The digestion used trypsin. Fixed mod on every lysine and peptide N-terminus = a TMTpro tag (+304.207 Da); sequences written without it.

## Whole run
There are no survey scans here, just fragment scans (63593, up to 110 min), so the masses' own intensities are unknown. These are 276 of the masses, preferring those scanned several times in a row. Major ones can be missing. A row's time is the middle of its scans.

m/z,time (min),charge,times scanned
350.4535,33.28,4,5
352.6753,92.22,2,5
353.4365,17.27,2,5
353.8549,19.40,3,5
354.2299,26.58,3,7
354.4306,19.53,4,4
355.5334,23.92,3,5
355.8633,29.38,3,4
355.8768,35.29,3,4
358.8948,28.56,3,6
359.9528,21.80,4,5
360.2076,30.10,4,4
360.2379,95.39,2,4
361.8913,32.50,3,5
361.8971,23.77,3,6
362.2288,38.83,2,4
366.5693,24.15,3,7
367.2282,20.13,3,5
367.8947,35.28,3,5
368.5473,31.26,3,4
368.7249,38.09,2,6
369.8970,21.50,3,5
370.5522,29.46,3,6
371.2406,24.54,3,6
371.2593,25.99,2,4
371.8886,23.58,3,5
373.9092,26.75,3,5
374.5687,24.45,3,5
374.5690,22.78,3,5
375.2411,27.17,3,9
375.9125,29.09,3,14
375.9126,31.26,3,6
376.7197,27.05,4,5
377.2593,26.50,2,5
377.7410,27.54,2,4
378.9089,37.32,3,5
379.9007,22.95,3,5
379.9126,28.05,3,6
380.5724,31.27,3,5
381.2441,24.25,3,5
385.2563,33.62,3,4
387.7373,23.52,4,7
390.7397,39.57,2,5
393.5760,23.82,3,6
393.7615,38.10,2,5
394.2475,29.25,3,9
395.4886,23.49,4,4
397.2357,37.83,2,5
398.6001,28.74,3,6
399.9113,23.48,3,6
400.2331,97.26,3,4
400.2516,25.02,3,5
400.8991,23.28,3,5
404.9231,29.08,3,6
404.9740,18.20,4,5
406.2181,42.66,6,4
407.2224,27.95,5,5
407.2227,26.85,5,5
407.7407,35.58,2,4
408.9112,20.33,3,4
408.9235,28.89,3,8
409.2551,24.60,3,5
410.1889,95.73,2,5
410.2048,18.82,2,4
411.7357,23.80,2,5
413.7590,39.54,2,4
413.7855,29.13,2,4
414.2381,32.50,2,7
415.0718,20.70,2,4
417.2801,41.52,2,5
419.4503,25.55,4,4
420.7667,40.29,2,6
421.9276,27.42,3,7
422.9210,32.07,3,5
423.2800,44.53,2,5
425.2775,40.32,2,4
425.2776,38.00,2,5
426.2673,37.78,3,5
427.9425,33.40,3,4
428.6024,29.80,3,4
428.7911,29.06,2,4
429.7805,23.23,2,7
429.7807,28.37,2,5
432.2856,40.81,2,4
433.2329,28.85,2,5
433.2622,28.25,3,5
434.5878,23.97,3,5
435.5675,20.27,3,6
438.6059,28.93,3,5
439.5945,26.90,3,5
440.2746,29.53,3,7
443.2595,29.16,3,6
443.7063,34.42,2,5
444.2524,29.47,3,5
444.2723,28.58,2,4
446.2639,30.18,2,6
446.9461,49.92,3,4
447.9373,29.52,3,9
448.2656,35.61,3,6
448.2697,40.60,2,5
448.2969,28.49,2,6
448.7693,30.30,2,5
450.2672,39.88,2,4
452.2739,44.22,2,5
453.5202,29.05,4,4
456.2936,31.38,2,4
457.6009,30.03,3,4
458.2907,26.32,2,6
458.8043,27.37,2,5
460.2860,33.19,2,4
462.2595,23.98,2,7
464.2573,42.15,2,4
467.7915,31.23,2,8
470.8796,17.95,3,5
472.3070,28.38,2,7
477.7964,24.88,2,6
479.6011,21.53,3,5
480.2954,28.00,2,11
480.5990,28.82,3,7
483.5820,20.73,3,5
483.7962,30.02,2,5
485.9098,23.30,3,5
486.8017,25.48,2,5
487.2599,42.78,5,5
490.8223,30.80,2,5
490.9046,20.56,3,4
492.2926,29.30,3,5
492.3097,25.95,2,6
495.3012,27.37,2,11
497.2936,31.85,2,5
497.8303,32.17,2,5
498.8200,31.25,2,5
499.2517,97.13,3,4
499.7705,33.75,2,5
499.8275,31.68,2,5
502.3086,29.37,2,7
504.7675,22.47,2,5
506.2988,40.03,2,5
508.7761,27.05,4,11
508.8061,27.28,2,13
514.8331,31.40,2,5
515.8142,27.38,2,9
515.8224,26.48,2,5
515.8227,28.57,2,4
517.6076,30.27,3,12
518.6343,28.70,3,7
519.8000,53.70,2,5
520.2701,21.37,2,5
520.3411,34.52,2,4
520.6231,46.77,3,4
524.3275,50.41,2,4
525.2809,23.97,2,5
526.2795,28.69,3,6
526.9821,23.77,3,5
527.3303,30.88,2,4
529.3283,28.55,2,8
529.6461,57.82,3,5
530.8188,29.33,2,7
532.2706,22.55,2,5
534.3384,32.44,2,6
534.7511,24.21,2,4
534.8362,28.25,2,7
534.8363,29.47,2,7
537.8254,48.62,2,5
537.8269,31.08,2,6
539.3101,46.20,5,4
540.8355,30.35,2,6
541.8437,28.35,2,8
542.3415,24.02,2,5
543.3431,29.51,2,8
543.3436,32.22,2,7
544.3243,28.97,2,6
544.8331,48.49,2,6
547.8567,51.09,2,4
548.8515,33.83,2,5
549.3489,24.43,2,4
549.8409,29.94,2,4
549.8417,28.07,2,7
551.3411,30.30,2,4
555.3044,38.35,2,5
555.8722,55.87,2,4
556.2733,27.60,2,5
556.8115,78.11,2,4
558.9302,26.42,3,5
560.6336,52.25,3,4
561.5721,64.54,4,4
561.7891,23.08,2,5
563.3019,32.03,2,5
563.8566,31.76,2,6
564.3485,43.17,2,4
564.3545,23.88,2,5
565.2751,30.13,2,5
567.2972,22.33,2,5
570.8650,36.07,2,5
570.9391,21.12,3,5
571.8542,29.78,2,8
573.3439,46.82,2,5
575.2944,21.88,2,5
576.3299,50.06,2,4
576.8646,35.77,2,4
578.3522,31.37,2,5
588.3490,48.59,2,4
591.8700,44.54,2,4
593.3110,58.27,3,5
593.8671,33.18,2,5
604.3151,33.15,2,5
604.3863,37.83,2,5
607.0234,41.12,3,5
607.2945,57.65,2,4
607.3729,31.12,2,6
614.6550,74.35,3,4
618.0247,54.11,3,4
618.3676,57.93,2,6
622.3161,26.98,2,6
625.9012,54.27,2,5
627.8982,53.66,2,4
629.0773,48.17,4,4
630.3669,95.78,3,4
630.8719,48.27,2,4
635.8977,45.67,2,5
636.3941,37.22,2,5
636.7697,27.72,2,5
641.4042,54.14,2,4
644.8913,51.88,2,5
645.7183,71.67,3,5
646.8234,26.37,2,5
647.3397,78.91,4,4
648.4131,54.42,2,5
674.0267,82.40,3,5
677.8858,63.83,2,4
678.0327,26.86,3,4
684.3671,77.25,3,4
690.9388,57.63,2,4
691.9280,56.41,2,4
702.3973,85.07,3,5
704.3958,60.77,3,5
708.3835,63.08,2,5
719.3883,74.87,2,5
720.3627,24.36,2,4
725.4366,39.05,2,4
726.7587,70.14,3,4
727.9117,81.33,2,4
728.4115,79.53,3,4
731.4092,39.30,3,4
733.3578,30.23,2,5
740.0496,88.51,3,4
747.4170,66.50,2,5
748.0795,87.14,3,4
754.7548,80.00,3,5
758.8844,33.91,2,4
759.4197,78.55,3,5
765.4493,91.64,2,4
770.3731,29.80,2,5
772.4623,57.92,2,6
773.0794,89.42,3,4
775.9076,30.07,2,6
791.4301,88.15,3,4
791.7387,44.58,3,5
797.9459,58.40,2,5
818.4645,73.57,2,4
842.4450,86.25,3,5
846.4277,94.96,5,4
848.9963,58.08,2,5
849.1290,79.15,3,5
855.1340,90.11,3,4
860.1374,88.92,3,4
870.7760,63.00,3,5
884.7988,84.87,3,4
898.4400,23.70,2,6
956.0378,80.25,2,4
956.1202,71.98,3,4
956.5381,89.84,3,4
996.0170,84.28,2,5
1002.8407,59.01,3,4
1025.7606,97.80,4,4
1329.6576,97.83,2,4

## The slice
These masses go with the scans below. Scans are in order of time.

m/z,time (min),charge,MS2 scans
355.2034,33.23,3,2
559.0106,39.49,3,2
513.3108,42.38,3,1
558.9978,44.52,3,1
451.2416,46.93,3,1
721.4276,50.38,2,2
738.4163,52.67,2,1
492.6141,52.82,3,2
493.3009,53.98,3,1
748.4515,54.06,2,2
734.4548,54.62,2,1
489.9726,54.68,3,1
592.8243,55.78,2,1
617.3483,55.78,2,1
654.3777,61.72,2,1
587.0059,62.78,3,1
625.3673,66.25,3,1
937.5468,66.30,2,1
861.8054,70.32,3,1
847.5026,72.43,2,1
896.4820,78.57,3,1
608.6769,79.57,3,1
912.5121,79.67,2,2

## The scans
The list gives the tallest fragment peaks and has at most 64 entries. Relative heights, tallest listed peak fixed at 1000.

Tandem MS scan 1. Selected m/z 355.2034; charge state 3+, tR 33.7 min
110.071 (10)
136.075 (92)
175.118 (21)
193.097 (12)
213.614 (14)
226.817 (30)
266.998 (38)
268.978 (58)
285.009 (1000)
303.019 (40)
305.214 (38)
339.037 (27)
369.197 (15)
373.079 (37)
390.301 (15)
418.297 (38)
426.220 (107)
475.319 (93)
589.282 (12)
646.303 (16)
Ranked matches:
1. LGYGGHR [near certain, 99%]
Peaks accounted for:
- y4+, 426.220
- b2+, 475.319
- immonium Y, 136.075
- b1+, 418.297
- cleaved tag, 305.214
- y1+, 175.118
- y6+, 646.303
- a1+, 390.301
- y3+, 369.197
- y4++, 213.614
- y5+, 589.282
- immonium H, 110.071

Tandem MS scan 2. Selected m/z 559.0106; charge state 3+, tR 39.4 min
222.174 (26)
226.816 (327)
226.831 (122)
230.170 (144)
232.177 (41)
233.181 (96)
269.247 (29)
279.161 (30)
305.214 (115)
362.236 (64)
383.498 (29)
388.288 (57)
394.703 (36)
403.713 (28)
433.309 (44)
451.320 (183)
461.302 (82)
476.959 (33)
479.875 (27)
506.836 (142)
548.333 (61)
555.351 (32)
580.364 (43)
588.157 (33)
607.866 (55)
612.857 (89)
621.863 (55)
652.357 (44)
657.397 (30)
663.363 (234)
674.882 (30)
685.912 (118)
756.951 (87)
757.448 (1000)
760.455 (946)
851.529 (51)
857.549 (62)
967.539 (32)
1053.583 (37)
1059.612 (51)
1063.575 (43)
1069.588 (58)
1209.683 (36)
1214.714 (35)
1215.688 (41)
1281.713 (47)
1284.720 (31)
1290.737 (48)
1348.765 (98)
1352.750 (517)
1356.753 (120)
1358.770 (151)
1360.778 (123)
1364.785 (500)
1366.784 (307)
Ranked matches:
1. GVSDKEK [near certain, 99%]
Peaks accounted for:
- b4+, 663.363
- y1+, 451.320
- y3++, 506.836
- cleaved tag, 305.214
- b6++, 612.857
- b2+, 461.302
- b1+, 362.236
- b3+, 548.333
- y5++, 607.866
- a2+, 433.309
- y2+, 580.364
- y5+, 1214.714
- y6++, 657.397

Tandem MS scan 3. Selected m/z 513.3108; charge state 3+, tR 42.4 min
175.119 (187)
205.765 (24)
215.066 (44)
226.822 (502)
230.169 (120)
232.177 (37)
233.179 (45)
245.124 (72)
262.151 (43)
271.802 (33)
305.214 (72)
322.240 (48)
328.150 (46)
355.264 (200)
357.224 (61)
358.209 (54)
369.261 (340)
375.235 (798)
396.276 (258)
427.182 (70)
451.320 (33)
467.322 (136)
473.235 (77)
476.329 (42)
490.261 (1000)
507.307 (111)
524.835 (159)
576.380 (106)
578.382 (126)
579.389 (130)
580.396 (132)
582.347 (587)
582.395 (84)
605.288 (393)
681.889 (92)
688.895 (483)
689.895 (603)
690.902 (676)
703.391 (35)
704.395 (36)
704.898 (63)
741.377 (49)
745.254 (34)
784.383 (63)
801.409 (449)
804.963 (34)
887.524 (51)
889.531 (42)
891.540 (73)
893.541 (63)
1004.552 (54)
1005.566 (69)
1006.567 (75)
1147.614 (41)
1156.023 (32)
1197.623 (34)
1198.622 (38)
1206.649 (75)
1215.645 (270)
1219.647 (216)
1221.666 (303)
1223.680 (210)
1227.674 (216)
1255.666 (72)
Ranked matches:
1. KPVN[+0.9840]DLSR [near certain, 99%]
Peaks accounted for:
- y4+, 490.261
- y3+, 375.235
- b5++, 582.347
- y7+, 801.409
- y5+, 605.288
- b1++, 369.261
- y1+, 175.119
- b4++, 524.835
- b3++, 467.322
- p-H2O+++, 507.307
- y4-NH3+, 473.235
- cleaved tag, 305.214
- y2-NH3+, 245.124
- int PVN[+0.9840]D, 427.182
- y7-NH3+, 784.383
- y3-H2O+, 357.224
- y3-NH3+, 358.209
- y2+, 262.151

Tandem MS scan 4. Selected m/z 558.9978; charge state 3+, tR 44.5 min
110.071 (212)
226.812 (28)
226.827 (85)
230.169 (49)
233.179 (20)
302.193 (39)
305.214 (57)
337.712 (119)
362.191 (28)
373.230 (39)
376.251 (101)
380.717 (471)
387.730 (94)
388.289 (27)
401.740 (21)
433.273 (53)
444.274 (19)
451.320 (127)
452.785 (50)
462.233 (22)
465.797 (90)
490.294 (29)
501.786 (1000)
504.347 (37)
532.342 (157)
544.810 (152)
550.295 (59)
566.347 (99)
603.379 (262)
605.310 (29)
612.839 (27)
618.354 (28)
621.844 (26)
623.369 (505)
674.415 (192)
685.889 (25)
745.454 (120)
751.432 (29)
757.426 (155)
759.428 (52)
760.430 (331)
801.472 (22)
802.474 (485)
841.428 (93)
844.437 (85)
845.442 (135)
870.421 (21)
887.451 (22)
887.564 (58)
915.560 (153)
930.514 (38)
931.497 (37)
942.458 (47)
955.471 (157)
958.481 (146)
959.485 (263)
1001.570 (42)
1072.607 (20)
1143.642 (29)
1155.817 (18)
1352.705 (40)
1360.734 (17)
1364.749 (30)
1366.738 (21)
Ranked matches:
1. AGVAAAGIHGDK [near certain, 99%]
Peaks accounted for:
- y3+, 623.369
- b7+, 802.474
- y4++, 380.717
- y4+, 760.430
- b4+, 603.379
- immonium H, 110.071
- b5+, 674.415
- b3+, 532.342
- b8+, 915.560
- y1+, 451.320
- b6+, 745.454
- b1+, 376.251
- y2+, 566.347
- a8+, 887.564
- cleaved tag, 305.214
- b2+, 433.273
- y7+, 1001.570
- a3+, 504.347
- y9+, 1143.642
- b11++, 612.839
- y8+, 1072.607

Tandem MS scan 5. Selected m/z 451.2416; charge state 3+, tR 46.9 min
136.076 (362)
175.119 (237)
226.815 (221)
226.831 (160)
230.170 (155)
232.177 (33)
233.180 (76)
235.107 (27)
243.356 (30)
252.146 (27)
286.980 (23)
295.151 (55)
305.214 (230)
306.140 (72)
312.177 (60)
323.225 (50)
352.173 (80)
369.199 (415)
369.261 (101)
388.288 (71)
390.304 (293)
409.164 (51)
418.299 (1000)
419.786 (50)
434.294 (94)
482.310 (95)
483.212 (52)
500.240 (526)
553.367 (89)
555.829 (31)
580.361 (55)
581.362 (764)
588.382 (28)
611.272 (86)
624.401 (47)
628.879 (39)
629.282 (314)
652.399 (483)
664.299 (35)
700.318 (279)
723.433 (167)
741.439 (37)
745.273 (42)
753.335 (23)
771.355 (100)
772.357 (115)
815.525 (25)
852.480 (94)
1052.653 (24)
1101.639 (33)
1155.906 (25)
Ranked matches:
1. IYAAEMGHR [near certain, 99%]
Peaks accounted for:
- b1+, 418.299
- b2+, 581.362
- y4+, 500.240
- b3+, 652.399
- y3+, 369.199
- immonium Y, 136.076
- y5+, 629.282
- a1+, 390.304
- y6+, 700.318
- y1+, 175.119
- cleaved tag, 305.214
- b4+, 723.433
- y7+, 771.355
- b5+, 852.480
- a2+, 553.367
- y5-H2O+, 611.272
- y3-NH3+, 352.173
- y5-H2O++, 306.140
- y2+, 312.177
- y2-NH3+, 295.151
- y4-NH3+, 483.212
- a3+, 624.401
- int YA, 235.107

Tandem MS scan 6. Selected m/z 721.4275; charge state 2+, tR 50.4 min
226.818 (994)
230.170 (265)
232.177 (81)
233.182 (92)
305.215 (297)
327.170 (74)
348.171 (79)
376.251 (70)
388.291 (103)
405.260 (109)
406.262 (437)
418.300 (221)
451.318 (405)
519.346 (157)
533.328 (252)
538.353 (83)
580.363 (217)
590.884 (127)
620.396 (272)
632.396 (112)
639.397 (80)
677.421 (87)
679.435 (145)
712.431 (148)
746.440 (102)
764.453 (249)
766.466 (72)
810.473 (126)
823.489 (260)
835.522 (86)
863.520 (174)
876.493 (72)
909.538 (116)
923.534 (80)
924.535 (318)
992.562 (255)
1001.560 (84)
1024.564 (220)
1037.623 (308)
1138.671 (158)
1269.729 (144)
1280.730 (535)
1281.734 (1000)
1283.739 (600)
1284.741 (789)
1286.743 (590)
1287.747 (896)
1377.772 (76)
Ranked matches:
1. IDVNGTSK [very likely, 95%]
Peaks accounted for:
- y1+, 451.318
- cleaved tag, 305.215
- b2+, 533.328
- b1+, 418.300
- y7+, 1024.564
- p-H2O++, 712.431
- y5+, 810.473
- y6+, 909.538
- b3+, 632.396
- b4+, 746.440
- y2+, 538.353
- y3+, 639.397

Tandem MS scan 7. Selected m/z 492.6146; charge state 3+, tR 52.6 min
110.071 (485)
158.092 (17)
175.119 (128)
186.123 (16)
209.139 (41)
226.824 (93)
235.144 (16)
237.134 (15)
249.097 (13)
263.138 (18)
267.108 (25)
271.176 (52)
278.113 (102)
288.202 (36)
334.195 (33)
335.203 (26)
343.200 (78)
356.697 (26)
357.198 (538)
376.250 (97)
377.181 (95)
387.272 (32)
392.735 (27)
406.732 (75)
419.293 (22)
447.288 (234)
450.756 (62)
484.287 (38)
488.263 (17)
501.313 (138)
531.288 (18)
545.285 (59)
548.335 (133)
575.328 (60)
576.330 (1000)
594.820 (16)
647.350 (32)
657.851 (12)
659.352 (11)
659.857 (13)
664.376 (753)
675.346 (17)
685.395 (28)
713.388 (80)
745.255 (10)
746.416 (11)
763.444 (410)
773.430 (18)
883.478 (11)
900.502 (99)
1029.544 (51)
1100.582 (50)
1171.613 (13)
Ranked matches:
1. AAEHVYNVLR [near certain, 99%]
Peaks accounted for:
- b3+, 576.330
- y5+, 664.376
- b4++, 357.198
- immonium H, 110.071
- y6+, 763.444
- b2+, 447.288
- y4+, 501.313
- a3+, 548.335
- y1+, 175.119
- int YN, 278.113
- y7+, 900.502
- b1+, 376.250
- int VYN, 377.181
- b4+, 713.388
- b5++, 406.732
- y7++, 450.756
- b7++, 545.285
- y2-NH3+, 271.176
- y8+, 1029.544
- y9+, 1100.582
- int HV-CO, 209.139
- y4-NH3+, 484.287
- y2+, 288.202
- y5-NH3+, 647.350
- y3+, 387.272
- a4+, 685.395
- int EH, 267.108
- a2+, 419.293
- int VY, 263.138
- b6++, 488.263
- y1-NH3+, 158.092
- b8++, 594.820
- int VY-CO, 235.144
- int HV, 237.134
- int EH-H2O, 249.097
- b8-NH3+, 1171.613
- y7-NH3+, 883.478
- y6-NH3+, 746.416

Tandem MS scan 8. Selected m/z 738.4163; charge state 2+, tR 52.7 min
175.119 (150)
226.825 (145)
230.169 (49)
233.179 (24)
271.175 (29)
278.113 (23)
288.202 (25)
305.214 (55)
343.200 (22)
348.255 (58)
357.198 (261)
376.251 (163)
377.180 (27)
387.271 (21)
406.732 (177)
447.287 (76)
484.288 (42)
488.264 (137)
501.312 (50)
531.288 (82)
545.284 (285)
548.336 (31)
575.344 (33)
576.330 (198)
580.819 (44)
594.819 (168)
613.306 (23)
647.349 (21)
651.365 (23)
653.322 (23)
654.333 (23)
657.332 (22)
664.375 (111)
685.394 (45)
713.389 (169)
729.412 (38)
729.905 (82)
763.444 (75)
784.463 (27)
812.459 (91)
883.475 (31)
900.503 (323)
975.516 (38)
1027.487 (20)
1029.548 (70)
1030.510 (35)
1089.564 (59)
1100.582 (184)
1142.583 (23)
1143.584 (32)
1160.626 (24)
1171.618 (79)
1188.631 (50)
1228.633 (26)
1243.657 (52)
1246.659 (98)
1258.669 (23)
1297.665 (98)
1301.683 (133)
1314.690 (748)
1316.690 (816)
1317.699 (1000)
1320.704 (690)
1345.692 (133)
The same neutral mass as scan 7, in a different charge state and at about the same time. The peaks in common include that scan's y2+, y3+, y4+, y5+, y6+, y7+, y8+ and y9+.
Ranked matches:
1. AAEHVYNVLR [near certain, 99%]
Peaks accounted for:
- y7+, 900.503
- b7++, 545.284
- b3+, 576.330
- y9+, 1100.582
- b5++, 406.732
- b4+, 713.389
- b8++, 594.819
- b1+, 376.251
- y1+, 175.119
- b6++, 488.264
- y5+, 664.375
- b5+, 812.459
- p-NH3++, 729.905
- b2+, 447.287
- y6+, 763.444
- y8+, 1029.548
- b7+, 1089.564
- a1+, 348.255
- cleaved tag, 305.214
- y4+, 501.312
- b8+, 1188.631
- a4+, 685.394
- y4-NH3+, 484.288
- p-H2O++, 729.412
- b6+, 975.516
- a3+, 548.336
- y7-NH3+, 883.475
- y2-NH3+, 271.175
- a5+, 784.463
- int VYN, 377.180
- y2+, 288.202
- b9++, 651.365
- y5-NH3+, 647.349
- y3+, 387.271

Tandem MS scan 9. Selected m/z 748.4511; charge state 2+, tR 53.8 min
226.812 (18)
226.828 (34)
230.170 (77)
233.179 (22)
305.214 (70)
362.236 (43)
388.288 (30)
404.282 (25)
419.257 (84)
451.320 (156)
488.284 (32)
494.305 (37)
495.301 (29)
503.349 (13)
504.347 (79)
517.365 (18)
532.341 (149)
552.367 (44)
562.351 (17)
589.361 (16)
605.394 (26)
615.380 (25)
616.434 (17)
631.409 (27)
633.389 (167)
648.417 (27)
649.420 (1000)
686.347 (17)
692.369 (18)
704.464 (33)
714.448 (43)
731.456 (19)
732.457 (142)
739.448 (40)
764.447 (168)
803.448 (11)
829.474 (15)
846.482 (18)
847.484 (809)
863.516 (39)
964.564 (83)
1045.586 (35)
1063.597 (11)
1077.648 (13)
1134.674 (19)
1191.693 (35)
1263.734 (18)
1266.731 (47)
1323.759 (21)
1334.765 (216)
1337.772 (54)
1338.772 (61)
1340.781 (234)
Ranked matches:
1. GGITVDPTK [near certain, 99%]
Peaks accounted for:
- y3+, 649.420
- b6+, 847.484
- y4+, 764.447
- b4+, 633.389
- y1+, 451.320
- b3+, 532.341
- b5+, 732.457
- b2+, 419.257
- y6+, 964.564
- a3+, 504.347
- cleaved tag, 305.214
- y2+, 552.367
- b5-H2O+, 714.448
- b1+, 362.236
- p-H2O++, 739.448
- y5+, 863.516
- b8+, 1045.586
- a5+, 704.464
- y3-H2O+, 631.409
- a4+, 605.394
- b4-H2O+, 615.380
- y8+, 1134.674
- y5-NH3+, 846.482
- b6-H2O+, 829.474
- y7+, 1077.648

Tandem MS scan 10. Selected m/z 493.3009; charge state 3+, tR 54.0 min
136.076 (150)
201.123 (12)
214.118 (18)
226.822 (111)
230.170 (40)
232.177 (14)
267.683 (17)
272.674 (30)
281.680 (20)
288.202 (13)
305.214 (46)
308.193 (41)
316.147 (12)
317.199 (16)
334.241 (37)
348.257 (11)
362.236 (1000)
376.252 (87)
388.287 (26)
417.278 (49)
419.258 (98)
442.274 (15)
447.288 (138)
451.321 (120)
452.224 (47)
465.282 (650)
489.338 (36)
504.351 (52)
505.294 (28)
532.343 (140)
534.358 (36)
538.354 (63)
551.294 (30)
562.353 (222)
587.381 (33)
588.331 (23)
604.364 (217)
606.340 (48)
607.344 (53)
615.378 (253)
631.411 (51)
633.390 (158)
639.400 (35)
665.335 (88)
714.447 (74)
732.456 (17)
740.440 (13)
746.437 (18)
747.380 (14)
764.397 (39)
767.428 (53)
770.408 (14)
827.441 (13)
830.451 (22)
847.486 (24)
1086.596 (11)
Compared with scan 9, this peptide measures about 18.01 Da lighter. Shared peaks include scan 9's b1+, b2+, b3+, b4+, b5+, b6+ and y1+. Moved by the same mass: that scan's y2+ to 534.358, y3+ to 631.411, y4+ to 746.437.
Ranked matches:
1. GGITVDPT[-18.0106]K [very likely, 90%]
Peaks accounted for:
- b1+, 362.236
- b4-H2O+, 615.378
- b4+, 633.390
- b3+, 532.343
- y1+, 451.321
- b2+, 419.258
- b5-H2O+, 714.447
- a3+, 504.351
- y3+, 631.411
- cleaved tag, 305.214
- a1+, 334.241
- y2+, 534.358
- b6+, 847.486
- y4+, 746.437
- y2++, 267.683
- b5+, 732.456
- int TV, 201.123

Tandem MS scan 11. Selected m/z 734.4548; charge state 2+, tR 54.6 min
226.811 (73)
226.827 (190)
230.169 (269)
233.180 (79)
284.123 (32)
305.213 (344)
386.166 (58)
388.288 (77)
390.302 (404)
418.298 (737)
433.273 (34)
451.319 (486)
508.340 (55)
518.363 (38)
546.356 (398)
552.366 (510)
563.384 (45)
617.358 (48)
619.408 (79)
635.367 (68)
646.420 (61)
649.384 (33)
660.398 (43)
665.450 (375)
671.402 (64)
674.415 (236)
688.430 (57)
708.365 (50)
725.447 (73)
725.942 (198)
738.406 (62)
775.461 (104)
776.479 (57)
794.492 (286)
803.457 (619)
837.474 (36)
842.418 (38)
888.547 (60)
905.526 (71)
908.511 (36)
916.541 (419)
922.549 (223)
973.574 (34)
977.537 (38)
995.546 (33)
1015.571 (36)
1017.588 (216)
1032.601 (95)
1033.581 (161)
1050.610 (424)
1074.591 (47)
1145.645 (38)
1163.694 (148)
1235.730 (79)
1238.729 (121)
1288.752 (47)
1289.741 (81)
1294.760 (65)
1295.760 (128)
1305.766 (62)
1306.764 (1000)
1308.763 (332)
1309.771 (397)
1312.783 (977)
Ranked matches:
1. IQQEITK [near certain, 99%]
Peaks accounted for:
- b1+, 418.298
- b4+, 803.457
- y2+, 552.366
- y1+, 451.319
- y6+, 1050.610
- b5+, 916.541
- a1+, 390.302
- b2+, 546.356
- y3+, 665.450
- cleaved tag, 305.213
- y4+, 794.492
- b3+, 674.415
- y5+, 922.549
- b6+, 1017.588
- p-NH3++, 725.942
- y6-NH3+, 1033.581
- a4+, 775.461
- y6-H2O+, 1032.601
- p-H2O++, 725.447
- y5-NH3+, 905.526
- a3+, 646.420
- a5+, 888.547
- int QQE, 386.166
- y4-H2O+, 776.479
- a2+, 518.363

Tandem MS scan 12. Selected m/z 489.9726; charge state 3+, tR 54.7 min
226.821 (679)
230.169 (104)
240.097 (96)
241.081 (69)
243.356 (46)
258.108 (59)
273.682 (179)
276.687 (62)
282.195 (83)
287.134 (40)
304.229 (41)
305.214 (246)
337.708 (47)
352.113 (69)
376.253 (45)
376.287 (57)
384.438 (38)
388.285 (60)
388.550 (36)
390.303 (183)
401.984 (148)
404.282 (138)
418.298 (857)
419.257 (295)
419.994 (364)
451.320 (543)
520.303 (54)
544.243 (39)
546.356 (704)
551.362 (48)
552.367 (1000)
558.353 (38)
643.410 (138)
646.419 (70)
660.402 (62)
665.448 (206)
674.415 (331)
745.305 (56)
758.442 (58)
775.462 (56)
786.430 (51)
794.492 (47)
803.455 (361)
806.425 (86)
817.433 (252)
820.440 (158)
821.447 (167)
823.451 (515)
Same neutral mass as scan 11, at another charge and at about the same time. Shared peaks include scan 11's b1+, b2+, b3+, b4+, y1+, y2+, y3+ and y4+.
Ranked matches:
1. IQQEITK [near certain, 99%]
Peaks accounted for:
- y2+, 552.367
- b1+, 418.298
- b2+, 546.356
- y1+, 451.320
- b4+, 803.455
- b3+, 674.415
- cleaved tag, 305.214
- y3+, 665.448
- a1+, 390.303
- int QE-H2O, 240.097
- a3+, 646.419
- y2++, 276.687
- int QE, 258.108
- a4+, 775.462
- b4-NH3+, 786.430
- y4+, 794.492

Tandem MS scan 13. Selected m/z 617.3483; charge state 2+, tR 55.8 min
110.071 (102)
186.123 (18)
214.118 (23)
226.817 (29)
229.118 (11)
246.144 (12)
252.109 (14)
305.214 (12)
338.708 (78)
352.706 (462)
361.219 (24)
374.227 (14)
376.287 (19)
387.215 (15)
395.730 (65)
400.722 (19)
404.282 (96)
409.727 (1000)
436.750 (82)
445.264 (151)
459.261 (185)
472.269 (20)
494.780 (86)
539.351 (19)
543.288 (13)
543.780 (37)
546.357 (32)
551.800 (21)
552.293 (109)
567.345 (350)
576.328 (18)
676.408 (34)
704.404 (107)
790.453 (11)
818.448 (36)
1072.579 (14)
Ranked matches:
1. VYHNVANL [near certain, 99%]
Peaks accounted for:
- b4++, 409.727
- b2+, 567.345
- b5++, 459.261
- b3+, 704.404
- immonium H, 110.071
- b1+, 404.282
- b6++, 494.780
- b4+, 818.448
- a3+, 676.408
- int NV, 214.118
- b7++, 551.800
- a2+, 539.351
- b4-H2O++, 400.722
- a1+, 376.287
- int NV-CO, 186.123
- int HN, 252.109
- b7-NH3++, 543.288
- y2+, 246.144
- cleaved tag, 305.214
- a4+, 790.453
- y2-NH3+, 229.118

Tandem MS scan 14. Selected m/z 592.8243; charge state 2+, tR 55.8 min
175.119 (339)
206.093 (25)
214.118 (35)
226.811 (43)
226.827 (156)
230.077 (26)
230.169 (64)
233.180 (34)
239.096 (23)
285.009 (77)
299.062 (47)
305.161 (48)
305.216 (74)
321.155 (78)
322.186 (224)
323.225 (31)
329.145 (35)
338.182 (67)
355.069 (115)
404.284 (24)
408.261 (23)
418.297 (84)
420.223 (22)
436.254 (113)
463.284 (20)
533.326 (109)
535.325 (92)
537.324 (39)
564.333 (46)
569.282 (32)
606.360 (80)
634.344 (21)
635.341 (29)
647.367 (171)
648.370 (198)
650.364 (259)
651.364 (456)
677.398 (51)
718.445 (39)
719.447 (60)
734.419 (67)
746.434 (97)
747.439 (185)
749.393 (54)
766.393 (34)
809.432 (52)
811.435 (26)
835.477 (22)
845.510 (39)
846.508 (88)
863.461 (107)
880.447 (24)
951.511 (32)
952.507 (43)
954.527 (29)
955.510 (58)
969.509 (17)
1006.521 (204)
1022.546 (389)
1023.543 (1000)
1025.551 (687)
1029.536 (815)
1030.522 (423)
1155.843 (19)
Ranked matches:
1. MVAAGEFR [very likely, 90%]
Peaks accounted for:
- y1+, 175.119
- y2+, 322.186
- b1+, 436.254
- b6+, 863.461
- b2+, 535.325
- b3+, 606.360
- cleaved tag, 305.216
- b5+, 734.419
- y7+, 749.393
- b4+, 677.398
- y2-NH3+, 305.161
- a1+, 408.261
Apparently also in the isolation window: LDNVVYR, 2+, precursor 591.84. Ions: y2+ 338.182, b2+ 533.326, b3+ 647.367, y5+ 650.364, b4+ 746.434, b5+ 845.510

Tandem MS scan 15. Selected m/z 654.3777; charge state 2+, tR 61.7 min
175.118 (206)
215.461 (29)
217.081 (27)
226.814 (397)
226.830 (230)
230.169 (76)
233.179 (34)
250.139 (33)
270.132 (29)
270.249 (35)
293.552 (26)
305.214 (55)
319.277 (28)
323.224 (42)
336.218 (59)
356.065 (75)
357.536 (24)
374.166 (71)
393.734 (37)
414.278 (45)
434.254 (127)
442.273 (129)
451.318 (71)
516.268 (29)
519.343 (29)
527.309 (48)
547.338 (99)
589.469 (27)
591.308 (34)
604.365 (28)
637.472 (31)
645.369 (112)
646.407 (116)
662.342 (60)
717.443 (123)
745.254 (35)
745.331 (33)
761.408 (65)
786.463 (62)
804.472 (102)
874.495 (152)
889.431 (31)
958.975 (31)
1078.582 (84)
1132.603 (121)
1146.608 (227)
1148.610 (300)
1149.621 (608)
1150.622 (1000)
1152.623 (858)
Ranked matches:
1. ELVASLSER [near certain, 99%]
Peaks accounted for:
- y1+, 175.118
- y8+, 874.495
- b1+, 434.254
- b4+, 717.443
- b3+, 646.407
- p-H2O++, 645.369
- b5+, 804.472
- b2+, 547.338
- y3-NH3+, 374.166
- y7+, 761.408
- b5-H2O+, 786.463
- y6+, 662.342
- cleaved tag, 305.214
- y5+, 591.308
- a2+, 519.343

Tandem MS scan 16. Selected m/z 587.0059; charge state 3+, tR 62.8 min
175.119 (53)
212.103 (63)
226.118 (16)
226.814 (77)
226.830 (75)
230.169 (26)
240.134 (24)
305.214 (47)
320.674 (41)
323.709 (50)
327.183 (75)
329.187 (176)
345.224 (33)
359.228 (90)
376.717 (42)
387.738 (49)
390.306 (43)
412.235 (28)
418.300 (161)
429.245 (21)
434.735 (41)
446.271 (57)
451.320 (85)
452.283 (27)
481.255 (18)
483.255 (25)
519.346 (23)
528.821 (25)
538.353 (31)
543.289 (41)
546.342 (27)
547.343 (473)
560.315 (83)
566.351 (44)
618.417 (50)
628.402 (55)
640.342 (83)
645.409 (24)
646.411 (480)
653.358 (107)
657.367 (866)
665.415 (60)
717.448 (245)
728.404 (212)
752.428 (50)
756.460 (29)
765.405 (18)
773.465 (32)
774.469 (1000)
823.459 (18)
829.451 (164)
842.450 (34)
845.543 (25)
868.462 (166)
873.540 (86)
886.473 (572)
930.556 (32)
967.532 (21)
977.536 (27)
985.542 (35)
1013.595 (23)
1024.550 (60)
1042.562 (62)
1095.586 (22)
Ranked matches:
1. IEVAGVGTAPNTGIR [near certain, 99%]
Peaks accounted for:
- b5+, 774.469
- y6+, 657.367
- y9+, 886.473
- b3+, 646.411
- b2+, 547.343
- b4+, 717.448
- y7+, 728.404
- y6++, 329.187
- y9-H2O+, 868.462
- y8+, 829.451
- b1+, 418.300
- b6+, 873.540
- y6-NH3+, 640.342
- y5+, 560.315
- int PN, 212.103
- y11+, 1042.562
- y11-H2O+, 1024.550
- y4+, 446.271
- b3-H2O+, 628.402
- y1+, 175.119
- a3+, 618.417
- cleaved tag, 305.214
- a1+, 390.306
- y5-NH3+, 543.289
- y6-NH3++, 320.674
- y9-H2O++, 434.735
- y10+, 985.542
- y3+, 345.224
- b7+, 930.556
- b5-H2O+, 756.460
- int PNTGI, 483.255
- a6+, 845.543
- a2+, 519.346
- b8-H2O+, 1013.595
- y12-H2O+, 1095.586
- y4-NH3+, 429.245
- y10-H2O+, 967.532

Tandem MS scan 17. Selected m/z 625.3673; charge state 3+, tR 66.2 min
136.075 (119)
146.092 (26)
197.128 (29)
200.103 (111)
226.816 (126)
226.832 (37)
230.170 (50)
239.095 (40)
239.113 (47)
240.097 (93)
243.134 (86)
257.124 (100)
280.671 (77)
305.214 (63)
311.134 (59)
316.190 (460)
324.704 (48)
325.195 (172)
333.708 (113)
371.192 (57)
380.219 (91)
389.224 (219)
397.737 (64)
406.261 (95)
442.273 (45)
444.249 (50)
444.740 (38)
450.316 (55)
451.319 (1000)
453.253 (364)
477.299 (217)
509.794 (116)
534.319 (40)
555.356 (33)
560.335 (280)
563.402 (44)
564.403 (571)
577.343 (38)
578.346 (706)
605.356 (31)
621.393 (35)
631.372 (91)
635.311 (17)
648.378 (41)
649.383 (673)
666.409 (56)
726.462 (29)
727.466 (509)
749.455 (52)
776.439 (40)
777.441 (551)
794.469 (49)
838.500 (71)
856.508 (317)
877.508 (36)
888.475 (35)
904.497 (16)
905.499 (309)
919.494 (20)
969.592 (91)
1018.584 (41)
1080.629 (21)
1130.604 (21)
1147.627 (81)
Ranked matches:
1. TATAQQLEYLK [near certain, 99%]
Peaks accounted for:
- y1+, 451.319
- b3+, 578.346
- b4+, 649.383
- y2+, 564.403
- b5+, 777.441
- y3+, 727.466
- y4+, 856.508
- b6+, 905.499
- b3-H2O+, 560.335
- b2+, 477.299
- immonium Y, 136.075
- int AQ, 200.103
- int QQ, 257.124
- b1+, 406.261
- b4-H2O+, 631.372
- y5+, 969.592
- int LE, 243.134
- b8+, 1147.627
- y4-H2O+, 838.500
- cleaved tag, 305.214
- int QLE, 371.192
- b7+, 1018.584
- a6+, 877.508
- b6-NH3+, 888.475
- y6-NH3+, 1080.629
- b8-NH3+, 1130.604

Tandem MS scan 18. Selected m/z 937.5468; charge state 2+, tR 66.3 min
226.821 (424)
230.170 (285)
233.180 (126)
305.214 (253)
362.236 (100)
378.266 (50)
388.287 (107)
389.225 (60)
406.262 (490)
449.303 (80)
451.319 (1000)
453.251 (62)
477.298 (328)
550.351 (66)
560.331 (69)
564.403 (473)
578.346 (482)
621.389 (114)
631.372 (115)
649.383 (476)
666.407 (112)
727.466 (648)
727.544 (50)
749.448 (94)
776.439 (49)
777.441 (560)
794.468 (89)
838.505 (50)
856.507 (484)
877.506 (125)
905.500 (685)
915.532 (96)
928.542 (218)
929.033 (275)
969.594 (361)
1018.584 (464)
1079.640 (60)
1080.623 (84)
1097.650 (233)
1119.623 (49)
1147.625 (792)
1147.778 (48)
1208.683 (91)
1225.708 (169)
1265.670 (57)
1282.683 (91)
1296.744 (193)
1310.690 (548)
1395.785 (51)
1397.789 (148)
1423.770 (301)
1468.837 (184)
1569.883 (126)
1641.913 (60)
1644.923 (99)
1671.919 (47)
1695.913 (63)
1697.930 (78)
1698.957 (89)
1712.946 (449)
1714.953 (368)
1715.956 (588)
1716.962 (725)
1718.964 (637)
The same neutral mass as scan 17, in a different charge state and at about the same time. Shared peaks include scan 17's b6+, b7+, b8+, y1+, y2+, y3+, y4+ and y5+.
Ranked matches:
1. TATAQQLEYLK [near certain, 99%]
Peaks accounted for:
- y1+, 451.319
- b8+, 1147.625
- b6+, 905.500
- y3+, 727.466
- b5+, 777.441
- b9+, 1310.690
- b1+, 406.262
- y4+, 856.507
- b3+, 578.346
- b4+, 649.383
- y2+, 564.403
- b7+, 1018.584
- y5+, 969.594
- b2+, 477.298
- b10+, 1423.770
- p-NH3++, 929.033
- cleaved tag, 305.214
- y6+, 1097.650
- p-H2O++, 928.542
- y8+, 1296.744
- y10+, 1468.837
- y7+, 1225.708
- y9+, 1397.789
- a6+, 877.506
- b4-H2O+, 631.372
- a4+, 621.389
- a5+, 749.448
- y7-NH3+, 1208.683
- y6-NH3+, 1080.623
- a2+, 449.303
- b3-H2O+, 560.331
- a3+, 550.351
- y6-H2O+, 1079.640
- a10+, 1395.785
- y4-H2O+, 838.505
- a1+, 378.266

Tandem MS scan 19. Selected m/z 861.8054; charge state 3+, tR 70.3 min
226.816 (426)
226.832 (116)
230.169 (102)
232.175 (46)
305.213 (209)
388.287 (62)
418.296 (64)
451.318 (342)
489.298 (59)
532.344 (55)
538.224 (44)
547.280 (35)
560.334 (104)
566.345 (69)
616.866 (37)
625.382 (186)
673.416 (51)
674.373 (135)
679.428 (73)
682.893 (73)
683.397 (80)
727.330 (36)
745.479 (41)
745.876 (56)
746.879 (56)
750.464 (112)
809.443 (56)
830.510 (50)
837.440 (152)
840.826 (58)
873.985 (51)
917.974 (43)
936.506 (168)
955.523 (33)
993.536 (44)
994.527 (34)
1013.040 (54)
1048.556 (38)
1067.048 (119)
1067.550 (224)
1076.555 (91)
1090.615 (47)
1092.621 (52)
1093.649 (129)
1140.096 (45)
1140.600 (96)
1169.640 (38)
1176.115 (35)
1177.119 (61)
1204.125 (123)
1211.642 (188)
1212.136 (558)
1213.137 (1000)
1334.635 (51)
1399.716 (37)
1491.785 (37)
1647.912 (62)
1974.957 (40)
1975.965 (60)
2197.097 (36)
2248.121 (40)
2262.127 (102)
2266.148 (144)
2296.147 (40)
Ranked matches:
1. PSANYVGPEDRPFVALDK [near certain, 99%]
Peaks accounted for:
- y1+, 451.318
- b17++ 13C, 1067.550
- cleaved tag, 305.213
- y8++, 625.382
- b6+, 936.506
- b5+, 837.440
- b4+, 674.373
- y7+, 1093.649
- b17++, 1067.048
- y4+, 750.464
- b3+, 560.334
- y9++ 13C, 683.397
- y3+, 679.428
- y9++, 682.893
- y2+, 566.345
- y12+, 1647.912
- b2+, 489.298
- a5+, 809.443
- b11++, 745.876
- a3+, 532.344
- y13++, 873.985
- b10+, 1334.635
- b7+, 993.536
- y8-NH3++, 616.866
- y14++, 955.523

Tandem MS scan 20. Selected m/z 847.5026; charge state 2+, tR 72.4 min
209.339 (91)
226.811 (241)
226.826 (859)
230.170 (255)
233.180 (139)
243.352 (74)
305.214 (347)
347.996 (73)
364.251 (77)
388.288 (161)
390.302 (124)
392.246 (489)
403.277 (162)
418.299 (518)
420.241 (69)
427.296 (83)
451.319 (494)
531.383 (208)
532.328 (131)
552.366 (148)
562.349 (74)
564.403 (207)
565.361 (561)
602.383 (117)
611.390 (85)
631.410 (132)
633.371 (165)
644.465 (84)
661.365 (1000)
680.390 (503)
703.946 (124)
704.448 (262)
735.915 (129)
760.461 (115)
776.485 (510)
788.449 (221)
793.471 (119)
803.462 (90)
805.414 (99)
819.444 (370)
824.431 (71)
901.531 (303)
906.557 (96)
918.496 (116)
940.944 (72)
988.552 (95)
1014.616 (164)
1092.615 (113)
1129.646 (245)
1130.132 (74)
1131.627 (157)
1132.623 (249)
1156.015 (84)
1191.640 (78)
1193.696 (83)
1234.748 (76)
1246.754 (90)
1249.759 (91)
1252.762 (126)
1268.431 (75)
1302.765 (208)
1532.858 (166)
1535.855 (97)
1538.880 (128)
Ranked matches:
1. SPIGELIN[+0.9840]NK [near certain, 99%]
Peaks accounted for:
- y2+, 565.361
- y3+, 680.390
- y1+, 451.319
- b1+, 392.246
- cleaved tag, 305.214
- b6+, 901.531
- b8+, 1129.646
- b5+, 788.449
- y9+, 1302.765
- b7+, 1014.616
- y4+, 793.471
- b3+, 602.383
- y7+, 1092.615
- y5+, 906.557
- a1+, 364.251

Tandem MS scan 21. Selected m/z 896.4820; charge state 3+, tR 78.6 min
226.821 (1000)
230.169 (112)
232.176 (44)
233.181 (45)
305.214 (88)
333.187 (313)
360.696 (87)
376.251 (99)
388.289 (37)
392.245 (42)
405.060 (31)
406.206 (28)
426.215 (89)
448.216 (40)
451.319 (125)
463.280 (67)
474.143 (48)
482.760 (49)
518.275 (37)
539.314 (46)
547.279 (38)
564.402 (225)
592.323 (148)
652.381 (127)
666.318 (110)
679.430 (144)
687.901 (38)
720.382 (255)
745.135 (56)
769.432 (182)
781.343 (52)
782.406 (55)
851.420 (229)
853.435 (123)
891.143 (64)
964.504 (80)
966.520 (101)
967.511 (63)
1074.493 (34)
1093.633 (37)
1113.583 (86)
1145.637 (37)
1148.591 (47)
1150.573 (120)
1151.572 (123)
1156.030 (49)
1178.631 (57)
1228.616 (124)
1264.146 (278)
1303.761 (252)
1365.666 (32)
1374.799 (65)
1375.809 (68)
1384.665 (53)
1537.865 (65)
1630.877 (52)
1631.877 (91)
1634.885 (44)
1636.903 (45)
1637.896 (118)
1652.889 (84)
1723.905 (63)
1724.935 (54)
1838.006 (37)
Ranked matches:
1. SAEQMLADYAPLNKVDSAR [near certain, 99%]
Peaks accounted for:
- y3+, 333.187
- b4+, 720.382
- y9+, 1303.761
- b5+, 851.420
- y11++, 769.432
- b3+, 592.323
- y9++, 652.381
- b8+ 13C, 1151.572
- b8+, 1150.573
- cleaved tag, 305.214
- y12+, 1652.889
- b6+, 964.504
- y10+ 13C, 1375.809
- b2+, 463.280
- y10+, 1374.799
- y11+, 1537.865
- y13+, 1723.905
- b10+, 1384.665
- y18++, 1148.591
- y12-H2O+, 1634.885
- b1+, 392.245
- y4+, 448.216
- y10++, 687.901
- y5+, 547.279
- y7+, 1093.633

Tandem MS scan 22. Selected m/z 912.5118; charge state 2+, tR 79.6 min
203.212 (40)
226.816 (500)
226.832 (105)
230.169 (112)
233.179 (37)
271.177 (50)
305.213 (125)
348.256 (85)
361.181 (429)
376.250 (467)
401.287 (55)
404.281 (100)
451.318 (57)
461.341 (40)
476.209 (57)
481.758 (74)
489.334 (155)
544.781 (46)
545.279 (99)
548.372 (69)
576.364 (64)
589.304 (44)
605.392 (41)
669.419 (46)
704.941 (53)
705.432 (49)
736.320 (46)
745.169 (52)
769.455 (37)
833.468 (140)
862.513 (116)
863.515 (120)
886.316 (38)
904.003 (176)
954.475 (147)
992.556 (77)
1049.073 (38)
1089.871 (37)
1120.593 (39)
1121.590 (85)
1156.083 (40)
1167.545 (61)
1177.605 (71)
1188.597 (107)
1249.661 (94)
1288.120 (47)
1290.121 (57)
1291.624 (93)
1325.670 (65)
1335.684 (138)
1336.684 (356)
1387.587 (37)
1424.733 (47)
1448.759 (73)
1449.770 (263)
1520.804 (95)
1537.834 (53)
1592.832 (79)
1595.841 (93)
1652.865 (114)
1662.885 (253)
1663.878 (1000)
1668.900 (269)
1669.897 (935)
Ranked matches:
1. AISQEESGAFVLLR [near certain, 99%]
Peaks accounted for:
- b1+, 376.250
- p-NH3++, 904.003
- b2+, 489.334
- b5+, 833.468
- y12+, 1335.684
- cleaved tag, 305.213
- y8+ 13C, 863.515
- y8+, 862.513
- a1+, 348.256
- y13+, 1448.759
- b9+, 1177.605
- a3+, 548.372
- b3+, 576.364
- y3+, 401.287
- y2-NH3+, 271.177
- a2+, 461.341
- y10+, 1120.593

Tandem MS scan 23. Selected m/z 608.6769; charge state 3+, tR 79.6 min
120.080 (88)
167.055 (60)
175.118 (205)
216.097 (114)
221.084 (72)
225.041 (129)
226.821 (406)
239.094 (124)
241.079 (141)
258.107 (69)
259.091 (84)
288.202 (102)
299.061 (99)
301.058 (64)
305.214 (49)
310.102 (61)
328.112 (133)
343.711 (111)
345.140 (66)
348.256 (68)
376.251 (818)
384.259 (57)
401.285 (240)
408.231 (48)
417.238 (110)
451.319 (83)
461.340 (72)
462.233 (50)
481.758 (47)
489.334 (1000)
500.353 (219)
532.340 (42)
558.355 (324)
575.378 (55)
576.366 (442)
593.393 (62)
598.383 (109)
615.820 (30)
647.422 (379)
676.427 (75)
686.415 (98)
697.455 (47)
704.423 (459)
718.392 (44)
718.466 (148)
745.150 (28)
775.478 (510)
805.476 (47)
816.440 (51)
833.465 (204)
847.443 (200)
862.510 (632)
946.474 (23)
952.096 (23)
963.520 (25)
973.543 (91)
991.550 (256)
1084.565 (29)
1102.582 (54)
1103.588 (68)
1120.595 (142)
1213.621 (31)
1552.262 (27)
The same neutral mass as scan 22, in a different charge state and at about the same time. The peaks in common include scan 22's b1+, b2+, b3+, b5+, y3+, y8+ and y10+.
Ranked matches:
1. AISQEESGAFVLLR [near certain, 99%]
Peaks accounted for:
- b2+, 489.334
- b1+, 376.251
- y8+, 862.510
- y7+, 775.478
- b4+, 704.423
- b3+, 576.366
- y5+, 647.422
- b3-H2O+, 558.355
- y9+, 991.550
- y3+, 401.285
- y4+, 500.353
- y1+, 175.118
- b5+, 833.465
- y10+, 1120.595
- int EE-H2O, 241.079
- int SQ, 216.097
- y2+, 288.202
- b4-H2O+, 686.415
- y9-H2O+, 973.543
- immonium F, 120.080
- int EE, 259.091
- a4+, 676.427
- a2+, 461.340
- int QE, 258.107
- y10-H2O+ 13C, 1103.588
- a1+, 348.256
- int SQE, 345.140
- y3-NH3+, 384.259
- y10-H2O+, 1102.582
- b5-NH3+, 816.440
- cleaved tag, 305.214
- a5+, 805.476
- y11-H2O++, 615.820

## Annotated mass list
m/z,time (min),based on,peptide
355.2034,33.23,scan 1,LGYGGHR
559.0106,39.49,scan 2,GVSDKEK
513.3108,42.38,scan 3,KPVN[+0.9840]DLSR
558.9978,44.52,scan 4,AGVAAAGIHGDK
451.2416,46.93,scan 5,IYAAEMGHR
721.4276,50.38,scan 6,IDVNGTSK
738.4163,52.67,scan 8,AAEHVYNVLR
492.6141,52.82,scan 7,AAEHVYNVLR
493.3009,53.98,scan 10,GGITVDPT[-18.0106]K
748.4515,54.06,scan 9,GGITVDPTK
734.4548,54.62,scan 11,IQQEITK
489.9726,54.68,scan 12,IQQEITK
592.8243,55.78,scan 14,MVAAGEFR
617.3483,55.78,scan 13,VYHNVANL
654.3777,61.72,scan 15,ELVASLSER
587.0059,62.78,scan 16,IEVAGVGTAPNTGIR
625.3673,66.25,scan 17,TATAQQLEYLK
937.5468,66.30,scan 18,TATAQQLEYLK
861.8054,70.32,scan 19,PSANYVGPEDRPFVALDK
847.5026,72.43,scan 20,SPIGELIN[+0.9840]NK
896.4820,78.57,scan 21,SAEQMLADYAPLNKVDSAR
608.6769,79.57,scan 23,AISQEESGAFVLLR
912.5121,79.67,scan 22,AISQEESGAFVLLR